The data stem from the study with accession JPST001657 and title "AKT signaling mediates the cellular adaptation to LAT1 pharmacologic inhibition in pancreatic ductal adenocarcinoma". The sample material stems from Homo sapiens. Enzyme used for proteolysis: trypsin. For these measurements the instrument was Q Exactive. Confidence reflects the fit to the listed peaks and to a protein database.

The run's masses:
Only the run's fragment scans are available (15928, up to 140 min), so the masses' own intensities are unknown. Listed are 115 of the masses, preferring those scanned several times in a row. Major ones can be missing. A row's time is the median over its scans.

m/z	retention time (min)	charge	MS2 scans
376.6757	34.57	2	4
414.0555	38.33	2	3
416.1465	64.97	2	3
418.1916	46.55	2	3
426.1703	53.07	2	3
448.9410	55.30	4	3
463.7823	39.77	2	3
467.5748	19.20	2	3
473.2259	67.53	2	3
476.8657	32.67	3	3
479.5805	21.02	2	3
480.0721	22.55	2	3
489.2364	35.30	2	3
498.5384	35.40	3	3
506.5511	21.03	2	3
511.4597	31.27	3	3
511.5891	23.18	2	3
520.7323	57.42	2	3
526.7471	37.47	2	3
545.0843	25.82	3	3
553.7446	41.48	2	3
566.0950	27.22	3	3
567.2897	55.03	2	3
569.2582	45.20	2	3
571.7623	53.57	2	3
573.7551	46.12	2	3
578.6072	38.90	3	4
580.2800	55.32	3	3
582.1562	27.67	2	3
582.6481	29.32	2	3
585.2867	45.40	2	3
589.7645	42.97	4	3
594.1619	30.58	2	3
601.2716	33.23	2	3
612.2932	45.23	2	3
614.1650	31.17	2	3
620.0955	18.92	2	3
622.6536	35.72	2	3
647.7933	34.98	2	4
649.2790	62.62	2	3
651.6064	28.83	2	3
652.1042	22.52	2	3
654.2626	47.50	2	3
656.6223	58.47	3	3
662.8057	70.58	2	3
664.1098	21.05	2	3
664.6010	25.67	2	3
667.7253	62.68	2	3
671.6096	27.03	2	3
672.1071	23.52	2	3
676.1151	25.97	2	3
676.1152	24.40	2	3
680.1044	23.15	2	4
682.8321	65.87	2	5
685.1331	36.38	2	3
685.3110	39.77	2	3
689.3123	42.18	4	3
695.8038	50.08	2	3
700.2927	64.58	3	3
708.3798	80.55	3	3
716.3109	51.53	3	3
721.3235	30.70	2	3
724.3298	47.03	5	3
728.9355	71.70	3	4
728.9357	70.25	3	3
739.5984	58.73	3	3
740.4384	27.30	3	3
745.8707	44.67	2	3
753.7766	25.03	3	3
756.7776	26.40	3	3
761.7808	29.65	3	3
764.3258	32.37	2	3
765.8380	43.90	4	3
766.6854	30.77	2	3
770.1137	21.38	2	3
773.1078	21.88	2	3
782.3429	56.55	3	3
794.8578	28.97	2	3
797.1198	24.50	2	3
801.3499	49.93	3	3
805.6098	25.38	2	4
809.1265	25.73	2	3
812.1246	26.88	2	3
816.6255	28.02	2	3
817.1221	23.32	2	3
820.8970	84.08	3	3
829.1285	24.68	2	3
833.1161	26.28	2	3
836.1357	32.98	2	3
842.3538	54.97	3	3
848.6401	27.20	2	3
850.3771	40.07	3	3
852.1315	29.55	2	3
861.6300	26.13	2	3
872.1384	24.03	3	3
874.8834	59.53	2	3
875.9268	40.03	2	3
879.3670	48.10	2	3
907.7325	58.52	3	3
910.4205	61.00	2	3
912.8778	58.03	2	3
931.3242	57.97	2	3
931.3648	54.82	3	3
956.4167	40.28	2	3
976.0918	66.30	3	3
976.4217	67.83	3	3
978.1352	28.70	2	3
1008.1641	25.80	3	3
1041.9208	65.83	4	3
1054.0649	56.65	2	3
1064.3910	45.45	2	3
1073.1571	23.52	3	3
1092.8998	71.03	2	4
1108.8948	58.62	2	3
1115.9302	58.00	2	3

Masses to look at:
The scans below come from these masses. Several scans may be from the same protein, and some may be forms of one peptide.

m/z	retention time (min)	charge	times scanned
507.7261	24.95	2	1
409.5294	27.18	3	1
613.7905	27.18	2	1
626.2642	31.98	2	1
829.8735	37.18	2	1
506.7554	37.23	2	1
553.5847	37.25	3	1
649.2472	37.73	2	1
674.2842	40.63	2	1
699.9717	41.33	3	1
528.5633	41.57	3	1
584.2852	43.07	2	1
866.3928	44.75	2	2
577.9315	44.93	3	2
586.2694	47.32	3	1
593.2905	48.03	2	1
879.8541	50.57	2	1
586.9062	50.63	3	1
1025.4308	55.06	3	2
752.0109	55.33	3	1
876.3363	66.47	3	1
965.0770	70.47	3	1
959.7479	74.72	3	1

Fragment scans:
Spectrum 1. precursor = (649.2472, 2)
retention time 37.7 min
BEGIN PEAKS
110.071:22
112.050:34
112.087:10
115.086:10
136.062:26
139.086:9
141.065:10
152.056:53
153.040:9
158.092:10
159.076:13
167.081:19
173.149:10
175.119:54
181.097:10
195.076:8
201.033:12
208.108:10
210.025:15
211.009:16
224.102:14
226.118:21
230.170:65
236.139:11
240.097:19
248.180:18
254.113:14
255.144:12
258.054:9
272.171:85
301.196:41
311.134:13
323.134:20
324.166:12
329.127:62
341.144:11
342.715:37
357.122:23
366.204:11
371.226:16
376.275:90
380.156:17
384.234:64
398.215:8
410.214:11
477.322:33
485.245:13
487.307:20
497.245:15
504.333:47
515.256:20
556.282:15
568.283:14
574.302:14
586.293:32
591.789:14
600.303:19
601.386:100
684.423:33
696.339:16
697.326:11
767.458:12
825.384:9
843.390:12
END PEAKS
Putative peptide: unassigned

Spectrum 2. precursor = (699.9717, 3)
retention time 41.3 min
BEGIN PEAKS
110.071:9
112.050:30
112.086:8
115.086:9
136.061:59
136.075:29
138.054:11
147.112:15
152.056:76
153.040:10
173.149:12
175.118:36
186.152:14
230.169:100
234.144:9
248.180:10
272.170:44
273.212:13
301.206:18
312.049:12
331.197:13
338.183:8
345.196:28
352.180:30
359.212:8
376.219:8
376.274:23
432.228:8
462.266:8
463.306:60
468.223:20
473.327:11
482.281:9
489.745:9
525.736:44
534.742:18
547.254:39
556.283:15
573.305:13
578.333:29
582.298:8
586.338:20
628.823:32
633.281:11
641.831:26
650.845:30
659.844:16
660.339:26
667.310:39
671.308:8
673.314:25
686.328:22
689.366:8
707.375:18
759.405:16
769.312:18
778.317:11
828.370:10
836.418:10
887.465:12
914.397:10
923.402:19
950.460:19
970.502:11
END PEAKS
Putative peptide: [+229.1629]-DSDRYS[+79.9663]DNEEDSK[+229.1629]
Match probability: 99%
Runners-up: none
Ion assignments:
BEGIN PEAKS
110.071:9 none
112.050:30 none
112.086:8 imm(R-NH3)
115.086:9 none
136.061:59 none
136.075:29 imm(Y)
138.054:11 none
147.112:15 none
152.056:76 none
153.040:10 none
173.149:12 none
175.118:36 none
186.152:14 none
230.169:100 tag ion
234.144:9 none
248.180:10 none
272.170:44 none
273.212:13 none
301.206:18 none
312.049:12 none
331.197:13 none
338.183:8 none
345.196:28 b1
352.180:30 b4++
359.212:8 none
376.219:8 none
376.274:23 y1
432.228:8 b2
462.266:8 none
463.306:60 y2
468.223:20 b6-H3PO4++
473.327:11 none
482.281:9 none
489.745:9 none
525.736:44 b7-H3PO4++
534.742:18 none
547.254:39 b3
556.283:15 none
573.305:13 none
578.333:29 y3
582.298:8 none
586.338:20 none
628.823:32 none
633.281:11 none
641.831:26 none
650.845:30 none
659.844:16 none
660.339:26 none
667.310:39 precursor-H3PO4+++
671.308:8 none
673.314:25 none
686.328:22 b4-NH3
689.366:8 y4-H2O
707.375:18 y4
759.405:16 none
769.312:18 b11-H3PO4++
778.317:11 none
828.370:10 y12-H3PO4++
836.418:10 y5
887.465:12 none
914.397:10 none
923.402:19 none
950.460:19 y6
970.502:11 none
END PEAKS

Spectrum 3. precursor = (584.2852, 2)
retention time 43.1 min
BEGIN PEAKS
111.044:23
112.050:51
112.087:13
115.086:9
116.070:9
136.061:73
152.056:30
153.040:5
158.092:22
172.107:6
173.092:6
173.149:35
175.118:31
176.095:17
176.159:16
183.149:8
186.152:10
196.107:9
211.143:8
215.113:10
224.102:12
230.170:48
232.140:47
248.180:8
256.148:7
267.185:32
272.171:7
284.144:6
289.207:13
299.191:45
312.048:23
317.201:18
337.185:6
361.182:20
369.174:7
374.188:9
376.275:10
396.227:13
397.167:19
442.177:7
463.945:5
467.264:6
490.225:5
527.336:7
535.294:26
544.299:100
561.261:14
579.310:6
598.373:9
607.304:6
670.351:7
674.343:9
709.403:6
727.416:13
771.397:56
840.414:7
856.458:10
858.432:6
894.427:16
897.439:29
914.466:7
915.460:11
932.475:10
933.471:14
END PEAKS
Putative peptide: [+229.1629]-S[+79.9663]PLAEEGR
Match probability: 99%
Runners-up: none
Ion assignments:
BEGIN PEAKS
111.044:23 none
112.050:51 none
112.087:13 imm(R-NH3)
115.086:9 none
116.070:9 none
136.061:73 none
152.056:30 none
153.040:5 none
158.092:22 y1-NH3
172.107:6 none
173.092:6 none
173.149:35 none
175.118:31 y1
176.095:17 none
176.159:16 none
183.149:8 none
186.152:10 none
196.107:9 none
211.143:8 none
215.113:10 y2-NH3
224.102:12 none
230.170:48 tag ion
232.140:47 y2
248.180:8 none
256.148:7 none
267.185:32 none
272.171:7 none
284.144:6 none
289.207:13 none
299.191:45 none
312.048:23 none
317.201:18 none
337.185:6 none
361.182:20 y3
369.174:7 a1
374.188:9 none
376.275:10 none
396.227:13 none
397.167:19 b1
442.177:7 none
463.945:5 none
467.264:6 none
490.225:5 y4
527.336:7 none
535.294:26 precursor-H3PO4++
544.299:100 none
561.261:14 y5
579.310:6 a3
598.373:9 none
607.304:6 b3
670.351:7 none
674.343:9 y6
709.403:6 b5-H3PO4
727.416:13 none
771.397:56 y7
840.414:7 none
856.458:10 none
858.432:6 none
894.427:16 none
897.439:29 none
914.466:7 none
915.460:11 none
932.475:10 none
933.471:14 none
END PEAKS

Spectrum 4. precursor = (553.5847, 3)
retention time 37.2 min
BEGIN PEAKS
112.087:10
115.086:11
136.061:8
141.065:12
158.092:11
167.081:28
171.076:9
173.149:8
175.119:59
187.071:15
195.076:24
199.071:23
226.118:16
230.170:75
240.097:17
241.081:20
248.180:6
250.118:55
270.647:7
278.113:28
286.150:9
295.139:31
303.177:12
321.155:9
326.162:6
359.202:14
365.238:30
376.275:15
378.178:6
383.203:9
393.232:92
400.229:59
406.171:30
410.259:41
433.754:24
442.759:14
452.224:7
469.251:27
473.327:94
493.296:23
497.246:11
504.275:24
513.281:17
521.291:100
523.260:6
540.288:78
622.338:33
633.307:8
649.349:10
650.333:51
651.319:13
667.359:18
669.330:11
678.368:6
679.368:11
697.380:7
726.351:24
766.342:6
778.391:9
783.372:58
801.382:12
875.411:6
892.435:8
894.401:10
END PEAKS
Putative peptide: [+229.1629]-YQEQGGEAS[+79.9663]PQR
Match probability: 99%
Runners-up: none
Ion assignments:
BEGIN PEAKS
112.087:10 imm(R-NH3)
115.086:11 none
136.061:8 none
141.065:12 none
158.092:11 y1-NH3
167.081:28 none
171.076:9 none
173.149:8 none
175.119:59 y1
187.071:15 int(GE)
195.076:24 none
199.071:23 none
226.118:16 int(PQ)
230.170:75 tag ion
240.097:17 none
241.081:20 none
248.180:6 none
250.118:55 none
270.647:7 y5-H3PO4++
278.113:28 none
286.150:9 y2-NH3
295.139:31 none
303.177:12 y2
321.155:9 none
326.162:6 none
359.202:14 none
365.238:30 a1
376.275:15 none
378.178:6 none
383.203:9 y3-NH3
393.232:92 b1
400.229:59 y3
406.171:30 none
410.259:41 none
433.754:24 none
442.759:14 none
452.224:7 none
469.251:27 y4-H3PO4
473.327:94 none
493.296:23 a2
497.246:11 none
504.275:24 none
513.281:17 none
521.291:100 b2
523.260:6 none
540.288:78 y5-H3PO4
622.338:33 a3
633.307:8 b3-NH3
649.349:10 none
650.333:51 b3
651.319:13 none
667.359:18 none
669.330:11 y6-H3PO4
678.368:6 none
679.368:11 none
697.380:7 none
726.351:24 y7-H3PO4
766.342:6 none
778.391:9 b4
783.372:58 y8-H3PO4
801.382:12 none
875.411:6 b6-NH3
892.435:8 b6
894.401:10 none
END PEAKS

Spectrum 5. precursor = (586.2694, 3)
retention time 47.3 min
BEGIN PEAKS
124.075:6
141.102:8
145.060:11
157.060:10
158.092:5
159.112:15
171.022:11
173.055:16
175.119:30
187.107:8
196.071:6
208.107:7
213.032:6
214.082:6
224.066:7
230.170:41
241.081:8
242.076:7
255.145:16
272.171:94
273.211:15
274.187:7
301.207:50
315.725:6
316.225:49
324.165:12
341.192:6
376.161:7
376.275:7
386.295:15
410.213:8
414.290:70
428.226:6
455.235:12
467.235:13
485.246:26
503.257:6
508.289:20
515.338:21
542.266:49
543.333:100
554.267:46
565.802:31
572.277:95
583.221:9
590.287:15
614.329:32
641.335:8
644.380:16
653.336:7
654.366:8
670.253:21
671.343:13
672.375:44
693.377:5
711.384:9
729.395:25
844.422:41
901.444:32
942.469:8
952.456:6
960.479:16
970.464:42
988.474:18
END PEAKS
Putative peptide: [+229.1629]-ALEEGDGSVSGSS[+79.9663]PR
Match probability: 98%
Runners-up: none
Ion assignments:
BEGIN PEAKS
124.075:6 none
141.102:8 none
145.060:11 int(GS)
157.060:10 none
158.092:5 y1-NH3
159.112:15 int(SV-CO)
171.022:11 none
173.055:16 int(GD)
175.119:30 y1
187.107:8 int(SV)
196.071:6 none
208.107:7 none
213.032:6 none
214.082:6 none
224.066:7 none
230.170:41 tag ion
241.081:8 none
242.076:7 none
255.145:16 y2-NH3
272.171:94 y2
273.211:15 a1
274.187:7 none
301.207:50 b1
315.725:6 none
316.225:49 none
324.165:12 none
341.192:6 y3-H3PO4
376.161:7 y7-H2O++
376.275:7 none
386.295:15 a2
410.213:8 none
414.290:70 b2
428.226:6 y4-H3PO4
455.235:12 none
467.235:13 none
485.246:26 y5-H3PO4
503.257:6 none
508.289:20 none
515.338:21 a3
542.266:49 none
543.333:100 b3
554.267:46 none
565.802:31 none
572.277:95 y6-H3PO4
583.221:9 y5
590.287:15 none
614.329:32 none
641.335:8 none
644.380:16 a4
653.336:7 none
654.366:8 b4-H2O
670.253:21 y6
671.343:13 y7-H3PO4
672.375:44 b4
693.377:5 none
711.384:9 b5-H2O
729.395:25 b5
844.422:41 b6
901.444:32 b7
942.469:8 none
952.456:6 none
960.479:16 a8
970.464:42 b8-H2O
988.474:18 b8
END PEAKS

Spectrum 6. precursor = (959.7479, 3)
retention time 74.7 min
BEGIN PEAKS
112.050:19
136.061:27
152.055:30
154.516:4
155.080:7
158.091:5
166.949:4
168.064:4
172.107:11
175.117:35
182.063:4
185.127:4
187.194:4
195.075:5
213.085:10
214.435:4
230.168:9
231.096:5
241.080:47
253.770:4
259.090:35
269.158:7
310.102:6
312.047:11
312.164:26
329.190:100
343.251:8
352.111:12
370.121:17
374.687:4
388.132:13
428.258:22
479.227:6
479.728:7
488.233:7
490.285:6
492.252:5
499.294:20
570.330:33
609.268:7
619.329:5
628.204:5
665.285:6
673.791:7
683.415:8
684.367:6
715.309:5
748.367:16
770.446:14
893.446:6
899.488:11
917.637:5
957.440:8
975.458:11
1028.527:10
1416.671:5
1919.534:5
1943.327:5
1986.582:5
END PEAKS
Putative peptide: [+229.1629]-IM[+15.9949]EET[+79.9663]SGMEEEEEEESIAAVPGR
Match probability: 60%
Runners-up: [+229.1629]-IM[+15.9949]EETS[+79.9663]GMEEEEEEESIAAVPGR, 35%
The site of the modification is ambiguous.
Ion assignments for the leading candidate:
BEGIN PEAKS
112.050:19 none
136.061:27 none
152.055:30 none
154.516:4 none
155.080:7 int(PG)
158.091:5 y1-NH3
166.949:4 none
168.064:4 none
172.107:11 none
175.117:35 y1
182.063:4 none
185.127:4 int(IA)
187.194:4 none
195.075:5 none
213.085:10 none
214.435:4 none
230.168:9 tag ion
231.096:5 int(EE-CO)
241.080:47 int(EE-H2O)
253.770:4 none
259.090:35 int(EE)
269.158:7 none
310.102:6 none
312.047:11 none
312.164:26 y3-NH3
329.190:100 y3
343.251:8 b1
352.111:12 none
370.121:17 int(EEE-H2O)
374.687:4 none
388.132:13 int(EEE)
428.258:22 y4
479.227:6 none
479.728:7 none
488.233:7 none
490.285:6 b2
492.252:5 none
499.294:20 y5
570.330:33 y6
609.268:7 none
619.329:5 b3
628.204:5 none
665.285:6 none
673.791:7 none
683.415:8 y7
684.367:6 b4-CH4SO
715.309:5 none
748.367:16 b4
770.446:14 y8
893.446:6 none
899.488:11 y9
917.637:5 none
957.440:8 none
975.458:11 b7-H3PO4
1028.527:10 y10
1416.671:5 none
1919.534:5 none
1943.327:5 none
1986.582:5 none
END PEAKS

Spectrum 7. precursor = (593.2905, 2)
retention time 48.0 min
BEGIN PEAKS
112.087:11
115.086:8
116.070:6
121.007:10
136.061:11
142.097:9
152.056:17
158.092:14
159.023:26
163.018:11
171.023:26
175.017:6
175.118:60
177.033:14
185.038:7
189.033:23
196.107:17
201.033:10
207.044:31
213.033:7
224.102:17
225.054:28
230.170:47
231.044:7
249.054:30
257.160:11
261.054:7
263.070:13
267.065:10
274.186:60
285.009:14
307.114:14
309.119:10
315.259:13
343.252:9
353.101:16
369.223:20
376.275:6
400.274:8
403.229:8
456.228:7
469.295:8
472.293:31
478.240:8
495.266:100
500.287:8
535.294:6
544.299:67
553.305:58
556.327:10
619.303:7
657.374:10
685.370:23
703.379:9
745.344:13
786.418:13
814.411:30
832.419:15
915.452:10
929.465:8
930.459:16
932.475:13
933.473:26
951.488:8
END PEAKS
Putative peptide: [+229.1629]-LGS[+79.9663]SEEVR
Match probability: 95%
Runners-up: none
Ion assignments:
BEGIN PEAKS
112.087:11 imm(R-NH3)
115.086:8 none
116.070:6 none
121.007:10 none
136.061:11 none
142.097:9 none
152.056:17 none
158.092:14 y1-NH3
159.023:26 none
163.018:11 none
171.023:26 none
175.017:6 none
175.118:60 y1
177.033:14 none
185.038:7 none
189.033:23 none
196.107:17 none
201.033:10 none
207.044:31 none
213.033:7 none
224.102:17 none
225.054:28 none
230.170:47 tag ion
231.044:7 none
249.054:30 none
257.160:11 y2-NH3
261.054:7 none
263.070:13 none
267.065:10 none
274.186:60 y2
285.009:14 none
307.114:14 none
309.119:10 none
315.259:13 a1
343.252:9 b1
353.101:16 none
369.223:20 none
376.275:6 none
400.274:8 b2
403.229:8 y3
456.228:7 none
469.295:8 b3-H3PO4
472.293:31 none
478.240:8 none
495.266:100 none
500.287:8 none
535.294:6 none
544.299:67 precursor-H3PO4++
553.305:58 none
556.327:10 b4-H3PO4
619.303:7 y5
657.374:10 none
685.370:23 b5-H3PO4
703.379:9 none
745.344:13 y7-H3PO4
786.418:13 none
814.411:30 b6-H3PO4
832.419:15 none
915.452:10 none
929.465:8 none
930.459:16 none
932.475:13 none
933.473:26 none
951.488:8 none
END PEAKS

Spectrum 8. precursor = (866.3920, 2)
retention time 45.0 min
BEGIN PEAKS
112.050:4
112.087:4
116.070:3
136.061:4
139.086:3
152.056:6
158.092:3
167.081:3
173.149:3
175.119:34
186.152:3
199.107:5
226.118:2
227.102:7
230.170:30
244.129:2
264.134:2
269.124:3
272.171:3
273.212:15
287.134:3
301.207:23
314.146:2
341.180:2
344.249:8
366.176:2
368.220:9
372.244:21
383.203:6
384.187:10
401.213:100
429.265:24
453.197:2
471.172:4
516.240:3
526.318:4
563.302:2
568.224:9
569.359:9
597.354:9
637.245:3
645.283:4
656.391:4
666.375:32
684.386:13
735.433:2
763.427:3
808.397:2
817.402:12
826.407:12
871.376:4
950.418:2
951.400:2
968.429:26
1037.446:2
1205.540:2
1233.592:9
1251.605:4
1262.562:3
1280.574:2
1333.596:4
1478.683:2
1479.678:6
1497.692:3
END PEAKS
Putative peptide: [+229.1629]-AAGPAS[+79.9663]PPEEDPER
Match probability: 99%
Runners-up: none
Ion assignments:
BEGIN PEAKS
112.050:4 none
112.087:4 imm(R-NH3)
116.070:3 none
136.061:4 none
139.086:3 none
152.056:6 none
158.092:3 y1-NH3
167.081:3 none
173.149:3 none
175.119:34 y1
186.152:3 none
199.107:5 int(PE-CO)
226.118:2 int(AGP)
227.102:7 int(PE)
230.170:30 tag ion
244.129:2 none
264.134:2 none
269.124:3 none
272.171:3 none
273.212:15 a1
287.134:3 y2-NH3
301.207:23 b1
314.146:2 none
341.180:2 none
344.249:8 a2
366.176:2 none
368.220:9 none
372.244:21 b2
383.203:6 y3-H2O
384.187:10 y3-NH3
401.213:100 y3
429.265:24 b3
453.197:2 int(PPEE)
471.172:4 int(PEED)
516.240:3 y4
526.318:4 b4
563.302:2 none
568.224:9 int(PPEED)
569.359:9 a5
597.354:9 b5
637.245:3 none
645.283:4 y5
656.391:4 none
666.375:32 b6-H3PO4
684.386:13 none
735.433:2 none
763.427:3 b7-H3PO4
808.397:2 none
817.402:12 precursor-H3PO4++
826.407:12 none
871.376:4 y7
950.418:2 y8-H2O
951.400:2 y8-NH3
968.429:26 y8
1037.446:2 y9-H3PO4
1205.540:2 y11-H3PO4
1233.592:9 b11-H3PO4
1251.605:4 none
1262.562:3 y12-H3PO4
1280.574:2 none
1333.596:4 y13-H3PO4
1478.683:2 none
1479.678:6 none
1497.692:3 none
END PEAKS

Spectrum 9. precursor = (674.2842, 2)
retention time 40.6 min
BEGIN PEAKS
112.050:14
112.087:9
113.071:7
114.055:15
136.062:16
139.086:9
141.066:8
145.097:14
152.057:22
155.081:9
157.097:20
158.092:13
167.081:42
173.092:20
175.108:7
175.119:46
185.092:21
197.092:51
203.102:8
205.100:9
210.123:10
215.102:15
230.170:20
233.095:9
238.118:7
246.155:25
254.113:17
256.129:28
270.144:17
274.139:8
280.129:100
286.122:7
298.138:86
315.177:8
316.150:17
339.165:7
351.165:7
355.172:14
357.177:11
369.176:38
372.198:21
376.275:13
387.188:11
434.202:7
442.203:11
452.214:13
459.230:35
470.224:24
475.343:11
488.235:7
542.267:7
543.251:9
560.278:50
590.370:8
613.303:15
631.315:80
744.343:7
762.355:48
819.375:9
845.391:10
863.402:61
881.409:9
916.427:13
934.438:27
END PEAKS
Putative peptide: [+42.0106]-ATTATMATSGS[+79.9663]AR
Match probability: 90%
Runners-up: [+42.0106]-ATTATMATS[+79.9663]GSAR, 10%
The site of the modification is ambiguous.
Ion assignments for the leading candidate:
BEGIN PEAKS
112.050:14 none
112.087:9 imm(R-NH3)
113.071:7 none
114.055:15 b1
136.062:16 none
139.086:9 none
141.066:8 none
145.097:14 int(TA-CO)
152.057:22 none
155.081:9 int(TA-H2O)
157.097:20 none
158.092:13 y1-NH3
167.081:42 none
173.092:20 int(TA)
175.108:7 int(TT-CO)
175.119:46 y1
185.092:21 int(TT-H2O)
197.092:51 b2-H2O
203.102:8 int(TT)
205.100:9 int(TM-CO)
210.123:10 none
215.102:15 b2
230.170:20 none
233.095:9 int(TM)
238.118:7 none
246.155:25 y2
254.113:17 none
256.129:28 int(TTA-H2O)
270.144:17 none
274.139:8 int(TTA)
280.129:100 none
286.122:7 none
298.138:86 b3-H2O
315.177:8 y3-H3PO4
316.150:17 b3
339.165:7 none
351.165:7 none
355.172:14 none
357.177:11 none
369.176:38 b4-H2O
372.198:21 y4-H3PO4
376.275:13 none
387.188:11 b4
434.202:7 none
442.203:11 none
452.214:13 none
459.230:35 y5-H3PO4
470.224:24 b5-H2O
475.343:11 none
488.235:7 b5
542.267:7 none
543.251:9 none
560.278:50 y6-H3PO4
590.370:8 none
613.303:15 none
631.315:80 y7-H3PO4
744.343:7 none
762.355:48 y8-H3PO4
819.375:9 none
845.391:10 none
863.402:61 y9-H3PO4
881.409:9 none
916.427:13 none
934.438:27 y10-H3PO4
END PEAKS

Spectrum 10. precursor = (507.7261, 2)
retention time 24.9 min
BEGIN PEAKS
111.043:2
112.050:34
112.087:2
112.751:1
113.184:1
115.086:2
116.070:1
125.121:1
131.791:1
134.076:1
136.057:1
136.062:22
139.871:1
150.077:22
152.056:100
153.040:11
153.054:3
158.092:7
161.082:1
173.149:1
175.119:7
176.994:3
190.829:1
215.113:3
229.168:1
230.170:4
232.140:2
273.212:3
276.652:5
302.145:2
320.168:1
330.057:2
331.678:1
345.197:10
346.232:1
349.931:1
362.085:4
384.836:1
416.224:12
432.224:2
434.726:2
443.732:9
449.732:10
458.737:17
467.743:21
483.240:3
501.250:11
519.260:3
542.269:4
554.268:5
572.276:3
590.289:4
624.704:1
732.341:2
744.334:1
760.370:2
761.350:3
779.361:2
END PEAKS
Putative peptide: [+229.1629]-DSS[+79.9663]PSGR
Match probability: 95%
Runners-up: none
Ion assignments:
BEGIN PEAKS
111.043:2 none
112.050:34 none
112.087:2 imm(R-NH3)
112.751:1 none
113.184:1 none
115.086:2 none
116.070:1 none
125.121:1 none
131.791:1 none
134.076:1 none
136.057:1 none
136.062:22 none
139.871:1 none
150.077:22 none
152.056:100 none
153.040:11 none
153.054:3 none
158.092:7 y1-NH3
161.082:1 none
173.149:1 none
175.119:7 y1
176.994:3 none
190.829:1 none
215.113:3 y2-NH3
229.168:1 none
230.170:4 tag ion
232.140:2 y2
273.212:3 none
276.652:5 none
302.145:2 y3-NH3
320.168:1 none
330.057:2 none
331.678:1 none
345.197:10 b1
346.232:1 none
349.931:1 none
362.085:4 none
384.836:1 none
416.224:12 y4
432.224:2 b2
434.726:2 none
443.732:9 none
449.732:10 none
458.737:17 precursor-H3PO4++
467.743:21 none
483.240:3 none
501.250:11 b3-H3PO4
519.260:3 none
542.269:4 none
554.268:5 none
572.276:3 y6-H3PO4
590.289:4 none
624.704:1 none
732.341:2 none
744.334:1 none
760.370:2 none
761.350:3 none
779.361:2 none
END PEAKS

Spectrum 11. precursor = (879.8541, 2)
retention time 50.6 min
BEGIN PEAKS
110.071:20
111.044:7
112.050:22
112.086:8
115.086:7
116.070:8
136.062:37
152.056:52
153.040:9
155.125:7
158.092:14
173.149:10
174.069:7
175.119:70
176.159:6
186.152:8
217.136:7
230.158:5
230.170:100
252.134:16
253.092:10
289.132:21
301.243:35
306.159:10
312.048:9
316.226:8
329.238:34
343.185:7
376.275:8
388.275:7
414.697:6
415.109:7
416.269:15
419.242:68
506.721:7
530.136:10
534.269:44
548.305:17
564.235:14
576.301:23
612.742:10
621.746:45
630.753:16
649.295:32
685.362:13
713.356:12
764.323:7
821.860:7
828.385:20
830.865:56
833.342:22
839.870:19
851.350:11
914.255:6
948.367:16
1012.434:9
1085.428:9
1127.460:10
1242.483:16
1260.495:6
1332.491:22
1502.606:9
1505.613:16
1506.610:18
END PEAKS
Putative peptide: [+229.1629]-VSC[+57.0215]HDS[+79.9663]DDDIMR
Match probability: 99%
Runners-up: none
Ion assignments:
BEGIN PEAKS
110.071:20 imm(H)
111.044:7 none
112.050:22 none
112.086:8 imm(R-NH3)
115.086:7 none
116.070:8 none
136.062:37 none
152.056:52 none
153.040:9 none
155.125:7 none
158.092:14 y1-NH3
173.149:10 none
174.069:7 none
175.119:70 y1
176.159:6 none
186.152:8 none
217.136:7 none
230.158:5 none
230.170:100 tag ion
252.134:16 none
253.092:10 int(HD)
289.132:21 y2-NH3
301.243:35 a1
306.159:10 y2
312.048:9 none
316.226:8 none
329.238:34 b1
343.185:7 none
376.275:8 none
388.275:7 a2
414.697:6 none
415.109:7 none
416.269:15 b2
419.242:68 y3
506.721:7 b7-H3PO4++
530.136:10 none
534.269:44 y4
548.305:17 a3
564.235:14 b8-H3PO4++
576.301:23 b3
612.742:10 none
621.746:45 b9-H3PO4++
630.753:16 none
649.295:32 y5
685.362:13 a4
713.356:12 b4
764.323:7 y6
821.860:7 none
828.385:20 b5
830.865:56 precursor-H3PO4++
833.342:22 y7-H3PO4
839.870:19 none
851.350:11 none
914.255:6 none
948.367:16 y8-H3PO4
1012.434:9 b7-H3PO4
1085.428:9 y9-H3PO4
1127.460:10 b8-H3PO4
1242.483:16 b9-H3PO4
1260.495:6 none
1332.491:22 y11-H3PO4
1502.606:9 none
1505.613:16 none
1506.610:18 none
END PEAKS

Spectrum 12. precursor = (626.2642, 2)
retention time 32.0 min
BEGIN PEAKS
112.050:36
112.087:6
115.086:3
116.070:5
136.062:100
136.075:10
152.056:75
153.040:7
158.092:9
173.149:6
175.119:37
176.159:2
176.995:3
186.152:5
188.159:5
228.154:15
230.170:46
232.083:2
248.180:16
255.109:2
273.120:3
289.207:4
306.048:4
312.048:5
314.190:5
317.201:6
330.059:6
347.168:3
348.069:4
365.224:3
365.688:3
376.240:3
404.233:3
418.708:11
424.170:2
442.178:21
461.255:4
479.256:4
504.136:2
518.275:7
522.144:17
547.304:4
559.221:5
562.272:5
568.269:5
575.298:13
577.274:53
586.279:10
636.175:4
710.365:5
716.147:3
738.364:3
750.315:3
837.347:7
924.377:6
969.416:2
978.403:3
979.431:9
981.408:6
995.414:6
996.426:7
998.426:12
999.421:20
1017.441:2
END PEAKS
Putative peptide: [+229.1629]-SSGGGYS[+79.9663]GDR
Match probability: 99%
Runners-up: none
Ion assignments:
BEGIN PEAKS
112.050:36 none
112.087:6 imm(R-NH3)
115.086:3 none
116.070:5 none
136.062:100 none
136.075:10 imm(Y)
152.056:75 none
153.040:7 none
158.092:9 y1-NH3
173.149:6 none
175.119:37 y1
176.159:2 none
176.995:3 none
186.152:5 none
188.159:5 none
228.154:15 none
230.170:46 tag ion
232.083:2 none
248.180:16 none
255.109:2 none
273.120:3 y2-NH3
289.207:4 a1
306.048:4 none
312.048:5 none
314.190:5 none
317.201:6 b1
330.059:6 none
347.168:3 y3
348.069:4 none
365.224:3 none
365.688:3 none
376.240:3 a2
404.233:3 b2
418.708:11 none
424.170:2 none
442.178:21 none
461.255:4 b3
479.256:4 none
504.136:2 none
518.275:7 b4
522.144:17 none
547.304:4 a5
559.221:5 none
562.272:5 none
568.269:5 none
575.298:13 b5
577.274:53 precursor-H3PO4++
586.279:10 none
636.175:4 none
710.365:5 a6
716.147:3 none
738.364:3 b6
750.315:3 y8-H3PO4
837.347:7 y9-H3PO4
924.377:6 none
969.416:2 none
978.403:3 none
979.431:9 b9-H3PO4
981.408:6 none
995.414:6 none
996.426:7 none
998.426:12 none
999.421:20 none
1017.441:2 none
END PEAKS

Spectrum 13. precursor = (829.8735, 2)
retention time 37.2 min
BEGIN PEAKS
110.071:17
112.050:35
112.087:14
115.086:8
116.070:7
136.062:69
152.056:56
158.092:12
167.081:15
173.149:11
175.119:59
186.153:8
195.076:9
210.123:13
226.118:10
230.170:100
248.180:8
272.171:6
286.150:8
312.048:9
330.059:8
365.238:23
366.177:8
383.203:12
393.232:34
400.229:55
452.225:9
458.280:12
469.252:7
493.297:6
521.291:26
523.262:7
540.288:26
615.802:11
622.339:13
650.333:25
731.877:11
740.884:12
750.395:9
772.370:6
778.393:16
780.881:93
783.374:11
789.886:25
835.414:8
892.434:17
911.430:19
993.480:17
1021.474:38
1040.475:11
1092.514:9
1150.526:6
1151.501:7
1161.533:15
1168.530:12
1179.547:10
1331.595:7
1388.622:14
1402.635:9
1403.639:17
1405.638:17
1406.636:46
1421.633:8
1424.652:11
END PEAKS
The same neutral mass as scan 4, in a different charge state and at about the same time. Recurring here: that scan's b1, b2, b3, b4, b6, y1 and y3.
Putative peptide: [+229.1629]-YQEQGGEAS[+79.9663]PQR
Match probability: 99%
Runners-up: none
Ion assignments:
BEGIN PEAKS
110.071:17 none
112.050:35 none
112.087:14 imm(R-NH3)
115.086:8 none
116.070:7 none
136.062:69 none
152.056:56 none
158.092:12 y1-NH3
167.081:15 none
173.149:11 none
175.119:59 y1
186.153:8 none
195.076:9 none
210.123:13 none
226.118:10 int(PQ)
230.170:100 tag ion
248.180:8 none
272.171:6 none
286.150:8 y2-NH3
312.048:9 none
330.059:8 none
365.238:23 a1
366.177:8 none
383.203:12 y3-NH3
393.232:34 b1
400.229:55 y3
452.225:9 none
458.280:12 none
469.252:7 y4-H3PO4
493.297:6 a2
521.291:26 b2
523.262:7 none
540.288:26 y5-H3PO4
615.802:11 none
622.339:13 a3
650.333:25 b3
731.877:11 none
740.884:12 none
750.395:9 a4
772.370:6 none
778.393:16 b4
780.881:93 precursor-H3PO4++
783.374:11 y8-H3PO4
789.886:25 none
835.414:8 b5
892.434:17 b6
911.430:19 y9-H3PO4
993.480:17 a7
1021.474:38 b7
1040.475:11 y10-H3PO4
1092.514:9 b8
1150.526:6 none
1151.501:7 none
1161.533:15 b9-H3PO4
1168.530:12 y11-H3PO4
1179.547:10 none
1331.595:7 none
1388.622:14 none
1402.635:9 none
1403.639:17 none
1405.638:17 none
1406.636:46 none
1421.633:8 none
1424.652:11 none
END PEAKS

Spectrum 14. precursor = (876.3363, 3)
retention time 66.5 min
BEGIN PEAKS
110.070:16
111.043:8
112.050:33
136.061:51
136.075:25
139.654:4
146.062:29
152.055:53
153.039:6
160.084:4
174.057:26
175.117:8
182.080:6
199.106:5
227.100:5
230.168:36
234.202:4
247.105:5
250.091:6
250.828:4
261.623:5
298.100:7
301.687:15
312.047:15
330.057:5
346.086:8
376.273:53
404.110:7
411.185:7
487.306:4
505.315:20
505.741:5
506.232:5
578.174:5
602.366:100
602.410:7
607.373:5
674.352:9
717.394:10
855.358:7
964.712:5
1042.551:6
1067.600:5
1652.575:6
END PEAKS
Putative peptide: [+42.0106]-MDDDSYS[+79.9663]HHS[+79.9663]GLEYADPEK[+229.1629]
Match probability: 15%
Runners-up: [+42.0106]-MDDDSYSHHS[+79.9663]GLEY[+79.9663]ADPEK[+229.1629], 15%; [+42.0106]-MDDDSYS[+79.9663]HHSGLEY[+79.9663]ADPEK[+229.1629], 10%; [+42.0106]-MDDDS[+79.9663]YS[+79.9663]HHSGLEYADPEK[+229.1629], 10%
The site of the modification is ambiguous.
Ion assignments for the leading candidate:
BEGIN PEAKS
110.070:16 imm(H)
111.043:8 none
112.050:33 none
136.061:51 none
136.075:25 imm(Y)
139.654:4 none
146.062:29 a1
152.055:53 none
153.039:6 none
160.084:4 none
174.057:26 b1
175.117:8 none
182.080:6 none
199.106:5 int(PE-CO)
227.100:5 int(PE)
230.168:36 tag ion
234.202:4 none
247.105:5 none
250.091:6 none
250.828:4 none
261.623:5 none
298.100:7 none
301.687:15 y3++
312.047:15 none
330.057:5 none
346.086:8 int(DDD)
376.273:53 y1
404.110:7 b3
411.185:7 none
487.306:4 y2-H2O
505.315:20 y2
505.741:5 none
506.232:5 none
578.174:5 none
602.366:100 y3
602.410:7 none
607.373:5 none
674.352:9 none
717.394:10 y4
855.358:7 none
964.712:5 none
1042.551:6 none
1067.600:5 none
1652.575:6 none
END PEAKS

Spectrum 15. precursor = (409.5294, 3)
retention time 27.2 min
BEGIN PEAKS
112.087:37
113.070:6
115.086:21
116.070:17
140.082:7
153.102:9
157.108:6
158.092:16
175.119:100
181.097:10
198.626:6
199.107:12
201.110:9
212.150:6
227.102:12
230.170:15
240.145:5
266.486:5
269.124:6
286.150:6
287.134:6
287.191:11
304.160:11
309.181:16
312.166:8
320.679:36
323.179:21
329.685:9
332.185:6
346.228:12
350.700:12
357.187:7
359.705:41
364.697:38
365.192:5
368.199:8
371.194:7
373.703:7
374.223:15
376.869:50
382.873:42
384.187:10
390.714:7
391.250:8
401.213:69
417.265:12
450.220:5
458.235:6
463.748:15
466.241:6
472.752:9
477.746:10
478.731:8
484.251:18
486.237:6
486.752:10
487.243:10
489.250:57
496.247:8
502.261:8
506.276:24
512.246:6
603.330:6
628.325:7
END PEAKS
Putative peptide: [+229.1629]-GSDRT[+79.9663]PER
Match probability: 99%
Runners-up: none
Ion assignments:
BEGIN PEAKS
112.087:37 imm(R-NH3)
113.070:6 none
115.086:21 none
116.070:17 none
140.082:7 none
153.102:9 none
157.108:6 y1-H2O
158.092:16 y1-NH3
175.119:100 y1
181.097:10 none
198.626:6 none
199.107:12 int(PE-CO)
201.110:9 y3++
212.150:6 none
227.102:12 int(PE)
230.170:15 tag ion
240.145:5 none
266.486:5 none
269.124:6 none
286.150:6 y2-H2O
287.134:6 y2-NH3
287.191:11 b1
304.160:11 y2
309.181:16 none
312.166:8 none
320.679:36 y5-H3PO4++
323.179:21 b4++
329.685:9 none
332.185:6 none
346.228:12 a2
350.700:12 none
357.187:7 none
359.705:41 none
364.697:38 b5-H3PO4++
365.192:5 none
368.199:8 none
371.194:7 none
373.703:7 none
374.223:15 b2
376.869:50 precursor-H3PO4+++
382.873:42 none
384.187:10 y3-NH3
390.714:7 none
391.250:8 none
401.213:69 y3
417.265:12 none
450.220:5 none
458.235:6 none
463.748:15 none
466.241:6 none
472.752:9 none
477.746:10 b7-H3PO4++
478.731:8 none
484.251:18 y4-H3PO4
486.237:6 none
486.752:10 none
487.243:10 none
489.250:57 b3
496.247:8 none
502.261:8 none
506.276:24 none
512.246:6 none
603.330:6 none
628.325:7 b4-NH3
END PEAKS

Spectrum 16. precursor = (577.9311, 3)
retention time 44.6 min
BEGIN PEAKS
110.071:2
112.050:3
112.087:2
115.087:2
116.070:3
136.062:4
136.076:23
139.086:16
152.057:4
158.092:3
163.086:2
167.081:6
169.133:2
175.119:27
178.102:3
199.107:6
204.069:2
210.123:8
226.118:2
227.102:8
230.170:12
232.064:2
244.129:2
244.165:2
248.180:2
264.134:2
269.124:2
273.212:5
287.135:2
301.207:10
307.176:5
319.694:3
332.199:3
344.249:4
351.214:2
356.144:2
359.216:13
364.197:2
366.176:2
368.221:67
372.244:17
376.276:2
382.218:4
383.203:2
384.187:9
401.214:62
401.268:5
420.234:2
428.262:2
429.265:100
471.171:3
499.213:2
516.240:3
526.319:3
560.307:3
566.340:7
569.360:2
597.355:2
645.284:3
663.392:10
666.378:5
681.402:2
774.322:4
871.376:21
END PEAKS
Same neutral mass as scan 8, in a different charge state and at about the same time. The peaks in common include that scan's b3, b4, b5, y1, y3, y4, y5 and y7.
Putative peptide: [+229.1629]-AAGPAS[+79.9663]PPEEDPER
Match probability: 99%
Runners-up: none
Ion assignments:
BEGIN PEAKS
110.071:2 none
112.050:3 none
112.087:2 imm(R-NH3)
115.087:2 none
116.070:3 none
136.062:4 none
136.076:23 none
139.086:16 none
152.057:4 none
158.092:3 y1-NH3
163.086:2 none
167.081:6 none
169.133:2 none
175.119:27 y1
178.102:3 none
199.107:6 int(PE-CO)
204.069:2 none
210.123:8 none
226.118:2 int(AGP)
227.102:8 int(PE)
230.170:12 tag ion
232.064:2 none
244.129:2 none
244.165:2 none
248.180:2 none
264.134:2 none
269.124:2 none
273.212:5 a1
287.135:2 y2-NH3
301.207:10 b1
307.176:5 none
319.694:3 none
332.199:3 none
344.249:4 a2
351.214:2 none
356.144:2 int(PEE)
359.216:13 none
364.197:2 none
366.176:2 none
368.221:67 none
372.244:17 b2
376.276:2 none
382.218:4 none
383.203:2 y3-H2O
384.187:9 y3-NH3
401.214:62 y3
401.268:5 a3
420.234:2 none
428.262:2 none
429.265:100 b3
471.171:3 int(PEED)
499.213:2 y4-NH3
516.240:3 y4
526.319:3 b4
560.307:3 none
566.340:7 none
569.360:2 a5
597.355:2 b5
645.284:3 y5
663.392:10 none
666.378:5 b6-H3PO4
681.402:2 none
774.322:4 y6
871.376:21 y7
END PEAKS

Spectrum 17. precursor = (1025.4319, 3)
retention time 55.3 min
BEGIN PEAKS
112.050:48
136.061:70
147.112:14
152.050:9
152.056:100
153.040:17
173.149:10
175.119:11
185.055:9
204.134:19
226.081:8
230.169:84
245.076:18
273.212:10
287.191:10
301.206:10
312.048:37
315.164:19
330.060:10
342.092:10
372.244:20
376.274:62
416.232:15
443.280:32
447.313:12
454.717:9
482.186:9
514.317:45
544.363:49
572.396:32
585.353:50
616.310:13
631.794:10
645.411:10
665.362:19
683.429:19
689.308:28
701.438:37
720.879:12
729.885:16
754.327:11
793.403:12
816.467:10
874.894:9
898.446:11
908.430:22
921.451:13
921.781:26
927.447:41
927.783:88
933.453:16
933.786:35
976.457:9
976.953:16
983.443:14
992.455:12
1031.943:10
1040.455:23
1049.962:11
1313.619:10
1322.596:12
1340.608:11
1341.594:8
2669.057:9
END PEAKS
Putative peptide: [+229.1629]-GEAERGS[+79.9663]GGS[+79.9663]S[+79.9663]GDELREDDEPVK[+229.1629]
Match probability: 80%
Runners-up: none
Ion assignments:
BEGIN PEAKS
112.050:48 none
136.061:70 none
147.112:14 none
152.050:9 none
152.056:100 none
153.040:17 none
173.149:10 none
175.119:11 none
185.055:9 none
204.134:19 none
226.081:8 none
230.169:84 tag ion
245.076:18 none
273.212:10 none
287.191:10 b1
301.206:10 none
312.048:37 none
315.164:19 none
330.060:10 none
342.092:10 none
372.244:20 none
376.274:62 y1
416.232:15 b2
443.280:32 none
447.313:12 none
454.717:9 none
482.186:9 none
514.317:45 none
544.363:49 none
572.396:32 y3
585.353:50 none
616.310:13 b4
631.794:10 none
645.411:10 none
665.362:19 y9++
683.429:19 y4-H2O
689.308:28 none
701.438:37 y4
720.879:12 y10-H2O++
729.885:16 y10++
754.327:11 none
793.403:12 none
816.467:10 y5
874.894:9 none
898.446:11 none
908.430:22 none
921.451:13 none
921.781:26 none
927.447:41 none
927.783:88 none
933.453:16 none
933.786:35 none
976.457:9 none
976.953:16 none
983.443:14 none
992.455:12 none
1031.943:10 none
1040.455:23 none
1049.962:11 none
1313.619:10 none
1322.596:12 none
1340.608:11 none
1341.594:8 none
2669.057:9 none
END PEAKS

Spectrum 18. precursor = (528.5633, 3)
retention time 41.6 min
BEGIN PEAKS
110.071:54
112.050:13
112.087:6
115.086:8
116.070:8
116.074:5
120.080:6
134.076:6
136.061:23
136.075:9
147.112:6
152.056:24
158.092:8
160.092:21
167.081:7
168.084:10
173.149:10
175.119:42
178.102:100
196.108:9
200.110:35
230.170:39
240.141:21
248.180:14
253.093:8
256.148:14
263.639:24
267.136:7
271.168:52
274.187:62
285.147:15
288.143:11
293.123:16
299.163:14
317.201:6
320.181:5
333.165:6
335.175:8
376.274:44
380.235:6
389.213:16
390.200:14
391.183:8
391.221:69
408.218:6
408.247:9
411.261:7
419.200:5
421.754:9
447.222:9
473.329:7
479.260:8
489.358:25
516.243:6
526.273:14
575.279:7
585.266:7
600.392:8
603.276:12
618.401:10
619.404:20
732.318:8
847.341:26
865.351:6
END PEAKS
Putative peptide: [+229.1629]-C[+57.0215]GS[+79.9663]SEDLHDVR
Match probability: 75%
Runners-up: [+229.1629]-C[+57.0215]GSS[+79.9663]EDLHDVR, 25%
The site of the modification is ambiguous.
Ion assignments for the leading candidate:
BEGIN PEAKS
110.071:54 imm(H)
112.050:13 none
112.087:6 imm(R-NH3)
115.086:8 none
116.070:8 none
116.074:5 none
120.080:6 none
134.076:6 none
136.061:23 none
136.075:9 none
147.112:6 none
152.056:24 none
158.092:8 y1-NH3
160.092:21 none
167.081:7 none
168.084:10 none
173.149:10 none
175.119:42 y1
178.102:100 none
196.108:9 none
200.110:35 none
230.170:39 tag ion
240.141:21 none
248.180:14 none
253.093:8 none
256.148:14 none
263.639:24 y4++
267.136:7 none
271.168:52 none
274.187:62 y2
285.147:15 none
288.143:11 none
293.123:16 none
299.163:14 none
317.201:6 none
320.181:5 y5++
333.165:6 none
335.175:8 none
376.274:44 none
380.235:6 none
389.213:16 y3
390.200:14 b1
391.183:8 none
391.221:69 none
408.218:6 none
408.247:9 none
411.261:7 none
419.200:5 none
421.754:9 none
447.222:9 b2
473.329:7 none
479.260:8 none
489.358:25 none
516.243:6 b3-H3PO4
526.273:14 y4
575.279:7 none
585.266:7 none
600.392:8 none
603.276:12 b4-H3PO4
618.401:10 none
619.404:20 none
732.318:8 b5-H3PO4
847.341:26 b6-H3PO4
865.351:6 none
END PEAKS

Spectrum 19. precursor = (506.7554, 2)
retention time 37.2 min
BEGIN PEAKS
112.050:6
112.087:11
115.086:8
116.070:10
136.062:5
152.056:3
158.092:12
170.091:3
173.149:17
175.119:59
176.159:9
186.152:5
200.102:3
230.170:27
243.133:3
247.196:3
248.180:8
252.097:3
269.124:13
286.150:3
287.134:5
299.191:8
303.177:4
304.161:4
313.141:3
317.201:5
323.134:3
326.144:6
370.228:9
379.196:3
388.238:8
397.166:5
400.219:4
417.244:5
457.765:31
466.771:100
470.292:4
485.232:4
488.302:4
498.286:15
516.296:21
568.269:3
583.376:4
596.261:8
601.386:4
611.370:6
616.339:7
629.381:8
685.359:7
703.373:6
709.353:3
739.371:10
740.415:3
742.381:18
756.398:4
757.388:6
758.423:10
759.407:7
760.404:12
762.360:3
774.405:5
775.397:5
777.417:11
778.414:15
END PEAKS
Putative peptide: [+229.1629]-S[+79.9663]AAVAER
Match probability: 60%
Runners-up: none
Ion assignments:
BEGIN PEAKS
112.050:6 none
112.087:11 imm(R-NH3)
115.086:8 none
116.070:10 none
136.062:5 none
152.056:3 none
158.092:12 y1-NH3
170.091:3 none
173.149:17 none
175.119:59 y1
176.159:9 none
186.152:5 none
200.102:3 none
230.170:27 tag ion
243.133:3 none
247.196:3 none
248.180:8 none
252.097:3 none
269.124:13 none
286.150:3 y2-H2O
287.134:5 y2-NH3
299.191:8 none
303.177:4 none
304.161:4 y2
313.141:3 none
317.201:5 none
323.134:3 none
326.144:6 none
370.228:9 b2-H3PO4
379.196:3 none
388.238:8 none
397.166:5 b1
400.219:4 none
417.244:5 none
457.765:31 precursor-H3PO4++
466.771:100 none
470.292:4 none
485.232:4 none
488.302:4 none
498.286:15 none
516.296:21 none
568.269:3 none
583.376:4 none
596.261:8 none
601.386:4 none
611.370:6 b5-H3PO4
616.339:7 y6
629.381:8 none
685.359:7 none
703.373:6 none
709.353:3 b5
739.371:10 none
740.415:3 b6-H3PO4
742.381:18 none
756.398:4 none
757.388:6 none
758.423:10 none
759.407:7 none
760.404:12 none
762.360:3 none
774.405:5 none
775.397:5 none
777.417:11 none
778.414:15 none
END PEAKS

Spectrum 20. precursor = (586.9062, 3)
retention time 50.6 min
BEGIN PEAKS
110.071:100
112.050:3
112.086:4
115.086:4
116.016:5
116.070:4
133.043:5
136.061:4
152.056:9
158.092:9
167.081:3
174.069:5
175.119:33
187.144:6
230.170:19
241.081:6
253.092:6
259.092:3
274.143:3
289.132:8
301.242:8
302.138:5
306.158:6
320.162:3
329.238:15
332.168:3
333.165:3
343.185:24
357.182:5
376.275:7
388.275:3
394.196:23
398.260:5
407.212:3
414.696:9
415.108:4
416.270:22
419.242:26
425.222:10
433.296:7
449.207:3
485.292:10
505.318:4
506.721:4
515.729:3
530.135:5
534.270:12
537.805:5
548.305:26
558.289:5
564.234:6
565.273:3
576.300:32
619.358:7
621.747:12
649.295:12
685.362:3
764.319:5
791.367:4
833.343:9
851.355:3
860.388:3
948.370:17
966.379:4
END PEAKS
Same neutral mass as scan 11, at another charge and at about the same time. The peaks in common include scan 11's b2, b3, y1, y2, y3, y4, y5 and y6.
Putative peptide: [+229.1629]-VSC[+57.0215]HDS[+79.9663]DDDIMR
Match probability: 99%
Runners-up: none
Ion assignments:
BEGIN PEAKS
110.071:100 imm(H)
112.050:3 none
112.086:4 imm(R-NH3)
115.086:4 none
116.016:5 none
116.070:4 none
133.043:5 imm(C(cam))
136.061:4 none
152.056:9 none
158.092:9 y1-NH3
167.081:3 none
174.069:5 none
175.119:33 y1
187.144:6 none
230.170:19 tag ion
241.081:6 none
253.092:6 int(HD)
259.092:3 none
274.143:3 none
289.132:8 y2-NH3
301.242:8 a1
302.138:5 none
306.158:6 y2
320.162:3 none
329.238:15 b1
332.168:3 none
333.165:3 none
343.185:24 none
357.182:5 b4++
376.275:7 none
388.275:3 a2
394.196:23 none
398.260:5 b2-H2O
407.212:3 none
414.696:9 b5++
415.108:4 none
416.270:22 b2
419.242:26 y3
425.222:10 none
433.296:7 none
449.207:3 b6-H3PO4++
485.292:10 none
505.318:4 none
506.721:4 b7-H3PO4++
515.729:3 none
530.135:5 none
534.270:12 y4
537.805:5 none
548.305:26 a3
558.289:5 b3-H2O
564.234:6 b8-H3PO4++
565.273:3 none
576.300:32 b3
619.358:7 none
621.747:12 b9-H3PO4++
649.295:12 y5
685.362:3 none
764.319:5 y6
791.367:4 none
833.343:9 y7-H3PO4
851.355:3 none
860.388:3 none
948.370:17 y8-H3PO4
966.379:4 none
END PEAKS

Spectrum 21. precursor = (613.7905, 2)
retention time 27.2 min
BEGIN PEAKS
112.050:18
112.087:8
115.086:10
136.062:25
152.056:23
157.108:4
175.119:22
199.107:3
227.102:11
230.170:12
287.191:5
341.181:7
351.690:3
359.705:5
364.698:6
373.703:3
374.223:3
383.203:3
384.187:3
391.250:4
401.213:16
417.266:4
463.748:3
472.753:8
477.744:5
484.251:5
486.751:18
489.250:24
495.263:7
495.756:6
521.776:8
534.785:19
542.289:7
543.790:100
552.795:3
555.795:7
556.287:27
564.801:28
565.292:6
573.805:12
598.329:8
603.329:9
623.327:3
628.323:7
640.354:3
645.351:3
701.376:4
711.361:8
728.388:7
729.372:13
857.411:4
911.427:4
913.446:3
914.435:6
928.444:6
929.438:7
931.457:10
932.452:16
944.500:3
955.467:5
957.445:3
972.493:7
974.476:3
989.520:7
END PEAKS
The same neutral mass as scan 15, at another charge and at about the same time. The peaks in common include scan 15's b1, b2, b3, y1 and y3.
Putative peptide: [+229.1629]-GSDRT[+79.9663]PER
Match probability: 99%
Runners-up: none
Ion assignments:
BEGIN PEAKS
112.050:18 none
112.087:8 imm(R-NH3)
115.086:10 none
136.062:25 none
152.056:23 none
157.108:4 y1-H2O
175.119:22 y1
199.107:3 none
227.102:11 none
230.170:12 tag ion
287.191:5 b1
341.181:7 none
351.690:3 none
359.705:5 none
364.698:6 b5-H3PO4++
373.703:3 none
374.223:3 b2
383.203:3 y3-H2O
384.187:3 y3-NH3
391.250:4 none
401.213:16 y3
417.266:4 none
463.748:3 none
472.753:8 none
477.744:5 b7-H3PO4++
484.251:5 y4-H3PO4
486.751:18 none
489.250:24 b3
495.263:7 none
495.756:6 none
521.776:8 none
534.785:19 none
542.289:7 none
543.790:100 none
552.795:3 none
555.795:7 none
556.287:27 none
564.801:28 precursor-H3PO4++
565.292:6 none
573.805:12 none
598.329:8 none
603.329:9 none
623.327:3 none
628.323:7 b4-NH3
640.354:3 y5-H3PO4
645.351:3 b4
701.376:4 none
711.361:8 none
728.388:7 b5-H3PO4
729.372:13 none
857.411:4 none
911.427:4 none
913.446:3 none
914.435:6 none
928.444:6 none
929.438:7 none
931.457:10 none
932.452:16 none
944.500:3 none
955.467:5 none
957.445:3 none
972.493:7 none
974.476:3 none
989.520:7 none
END PEAKS

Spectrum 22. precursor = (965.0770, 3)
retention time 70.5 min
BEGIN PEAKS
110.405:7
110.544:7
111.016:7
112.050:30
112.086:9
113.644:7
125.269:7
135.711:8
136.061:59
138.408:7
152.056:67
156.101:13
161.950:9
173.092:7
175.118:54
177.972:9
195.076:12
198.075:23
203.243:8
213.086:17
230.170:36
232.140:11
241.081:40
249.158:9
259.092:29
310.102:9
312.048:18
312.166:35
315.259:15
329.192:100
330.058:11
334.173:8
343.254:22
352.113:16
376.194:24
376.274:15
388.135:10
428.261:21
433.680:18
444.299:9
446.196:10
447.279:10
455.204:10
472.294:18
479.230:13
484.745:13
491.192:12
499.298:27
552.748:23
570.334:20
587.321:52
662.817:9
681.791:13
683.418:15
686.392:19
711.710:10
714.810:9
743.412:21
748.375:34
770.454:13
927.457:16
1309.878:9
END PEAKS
Putative peptide: [+229.1629]-IM[+15.9949]EET[+79.9663]SGM[+15.9949]EEEEEEESIAAVPGR
Match probability: 60%
Runners-up: [+229.1629]-IM[+15.9949]EETS[+79.9663]GM[+15.9949]EEEEEEESIAAVPGR, 30%
The site of the modification is ambiguous.
Ion assignments for the leading candidate:
BEGIN PEAKS
110.405:7 none
110.544:7 none
111.016:7 none
112.050:30 none
112.086:9 imm(R-NH3)
113.644:7 none
125.269:7 none
135.711:8 none
136.061:59 none
138.408:7 none
152.056:67 none
156.101:13 none
161.950:9 none
173.092:7 none
175.118:54 y1
177.972:9 none
195.076:12 none
198.075:23 none
203.243:8 none
213.086:17 none
230.170:36 tag ion
232.140:11 y2
241.081:40 none
249.158:9 none
259.092:29 none
310.102:9 none
312.048:18 none
312.166:35 y3-NH3
315.259:15 a1
329.192:100 y3
330.058:11 none
334.173:8 none
343.254:22 b1
352.113:16 none
376.194:24 none
376.274:15 none
388.135:10 int(EEE)
428.261:21 y4
433.680:18 none
444.299:9 none
446.196:10 none
447.279:10 none
455.204:10 none
472.294:18 none
479.230:13 none
484.745:13 none
491.192:12 none
499.298:27 y5
552.748:23 none
570.334:20 y6
587.321:52 none
662.817:9 none
681.791:13 none
683.418:15 y7
686.392:19 none
711.710:10 none
714.810:9 none
743.412:21 none
748.375:34 b4
770.454:13 y8
927.457:16 none
1309.878:9 none
END PEAKS

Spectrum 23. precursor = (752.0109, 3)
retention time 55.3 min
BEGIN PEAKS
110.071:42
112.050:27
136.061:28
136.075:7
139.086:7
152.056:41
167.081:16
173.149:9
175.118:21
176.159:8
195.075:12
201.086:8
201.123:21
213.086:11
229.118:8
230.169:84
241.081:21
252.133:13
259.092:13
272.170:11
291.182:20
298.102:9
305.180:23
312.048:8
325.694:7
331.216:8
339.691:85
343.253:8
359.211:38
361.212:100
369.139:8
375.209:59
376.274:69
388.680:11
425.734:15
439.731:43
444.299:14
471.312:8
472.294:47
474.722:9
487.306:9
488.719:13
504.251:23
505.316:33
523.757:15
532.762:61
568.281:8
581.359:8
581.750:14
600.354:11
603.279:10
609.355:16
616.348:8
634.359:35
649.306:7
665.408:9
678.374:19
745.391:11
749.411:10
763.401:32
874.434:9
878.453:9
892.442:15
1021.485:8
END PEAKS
Putative peptide: [+229.1629]-ELHS[+79.9663]AEEGAEEEEEK[+229.1629]
Match probability: 99%
Runners-up: none
Ion assignments:
BEGIN PEAKS
110.071:42 imm(H)
112.050:27 none
136.061:28 none
136.075:7 none
139.086:7 none
152.056:41 none
167.081:16 none
173.149:9 none
175.118:21 none
176.159:8 none
195.075:12 none
201.086:8 int(AE)
201.123:21 none
213.086:11 none
229.118:8 none
230.169:84 tag ion
241.081:21 int(EE-H2O)
252.133:13 none
259.092:13 int(EE)
272.170:11 none
291.182:20 none
298.102:9 none
305.180:23 b3++
312.048:8 none
325.694:7 none
331.216:8 a1
339.691:85 b4-H3PO4++
343.253:8 none
359.211:38 b1
361.212:100 none
369.139:8 none
375.209:59 b5-H3PO4++
376.274:69 y1
388.680:11 b4++
425.734:15 none
439.731:43 b6-H3PO4++
444.299:14 a2
471.312:8 none
472.294:47 b2
474.722:9 none
487.306:9 y2-H2O
488.719:13 b6++
504.251:23 b7-H3PO4++
505.316:33 y2
523.757:15 none
532.762:61 b8-H3PO4++
568.281:8 b9-H3PO4++
581.359:8 a3
581.750:14 b8++
600.354:11 none
603.279:10 none
609.355:16 b3
616.348:8 y3-H2O
634.359:35 y3
649.306:7 none
665.408:9 none
678.374:19 b4-H3PO4
745.391:11 y4-H2O
749.411:10 b5-H3PO4
763.401:32 y4
874.434:9 y5-H2O
878.453:9 b6-H3PO4
892.442:15 y5
1021.485:8 y6
END PEAKS

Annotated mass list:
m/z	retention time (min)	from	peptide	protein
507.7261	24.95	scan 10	[+229.1629]-DSS[+79.9663]PSGR	RBM15B
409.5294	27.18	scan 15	[+229.1629]-GSDRT[+79.9663]PER	RBM15B
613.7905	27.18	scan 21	[+229.1629]-GSDRT[+79.9663]PER	RBM15B
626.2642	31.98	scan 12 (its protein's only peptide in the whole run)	[+229.1629]-SSGGGYS[+79.9663]GDR	TAF15 (rests on one peptide)
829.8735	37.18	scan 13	[+229.1629]-YQEQGGEAS[+79.9663]PQR	DBNL
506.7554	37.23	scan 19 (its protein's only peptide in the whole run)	[+229.1629]-S[+79.9663]AAVAER (uncertain)	TSPYL1 (or a close relative), if the peptide is right (rests on one peptide)
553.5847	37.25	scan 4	[+229.1629]-YQEQGGEAS[+79.9663]PQR	DBNL
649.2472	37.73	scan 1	unassigned	-
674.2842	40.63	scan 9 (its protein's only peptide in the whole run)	[+42.0106]-ATTATMATSGS[+79.9663]AR (site uncertain)	EIF4A3 (rests on one peptide)
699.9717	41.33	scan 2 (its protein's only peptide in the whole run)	[+229.1629]-DSDRYS[+79.9663]DNEEDSK[+229.1629]	TMPO (rests on one peptide)
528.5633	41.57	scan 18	[+229.1629]-C[+57.0215]GS[+79.9663]SEDLHDVR (site uncertain)	a variant or close relative of HDGFL2
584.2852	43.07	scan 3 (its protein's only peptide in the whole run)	[+229.1629]-S[+79.9663]PLAEEGR	LARP6 (rests on one peptide)
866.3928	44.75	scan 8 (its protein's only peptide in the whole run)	[+229.1629]-AAGPAS[+79.9663]PPEEDPER	ZNF512B (rests on one peptide)
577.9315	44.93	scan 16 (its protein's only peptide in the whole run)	[+229.1629]-AAGPAS[+79.9663]PPEEDPER	ZNF512B (rests on one peptide)
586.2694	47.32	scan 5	[+229.1629]-ALEEGDGSVSGSS[+79.9663]PR	FNBP4
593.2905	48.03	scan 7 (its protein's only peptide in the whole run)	[+229.1629]-LGS[+79.9663]SEEVR	MTCL2 (rests on one peptide)
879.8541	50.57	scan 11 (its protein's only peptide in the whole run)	[+229.1629]-VSC[+57.0215]HDS[+79.9663]DDDIMR	NOL8 (rests on one peptide)
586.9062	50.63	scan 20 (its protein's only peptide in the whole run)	[+229.1629]-VSC[+57.0215]HDS[+79.9663]DDDIMR	NOL8 (rests on one peptide)
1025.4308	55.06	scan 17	[+229.1629]-GEAERGS[+79.9663]GGS[+79.9663]S[+79.9663]GDELREDDEPVK[+229.1629] (uncertain)	HDGFL2, if the peptide is right
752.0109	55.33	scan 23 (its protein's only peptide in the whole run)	[+229.1629]-ELHS[+79.9663]AEEGAEEEEEK[+229.1629]	DTNB (rests on one peptide)
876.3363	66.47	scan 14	[+42.0106]-MDDDSYS[+79.9663]HHS[+79.9663]GLEYADPEK[+229.1629] (only a guess)	CAV2, if the peptide is right
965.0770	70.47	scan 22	[+229.1629]-IM[+15.9949]EET[+79.9663]SGM[+15.9949]EEEEEEESIAAVPGR (site uncertain)	BAZ2A
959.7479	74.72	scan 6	[+229.1629]-IM[+15.9949]EET[+79.9663]SGMEEEEEEESIAAVPGR (site uncertain)	BAZ2A

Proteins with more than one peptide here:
- Scans 10, 15 and 21: 2 peptides of Putative RNA-binding protein 15B (RBM15B, Q8NDT2). These scans cover residues 8-14 and 627-634 of its 890 residues.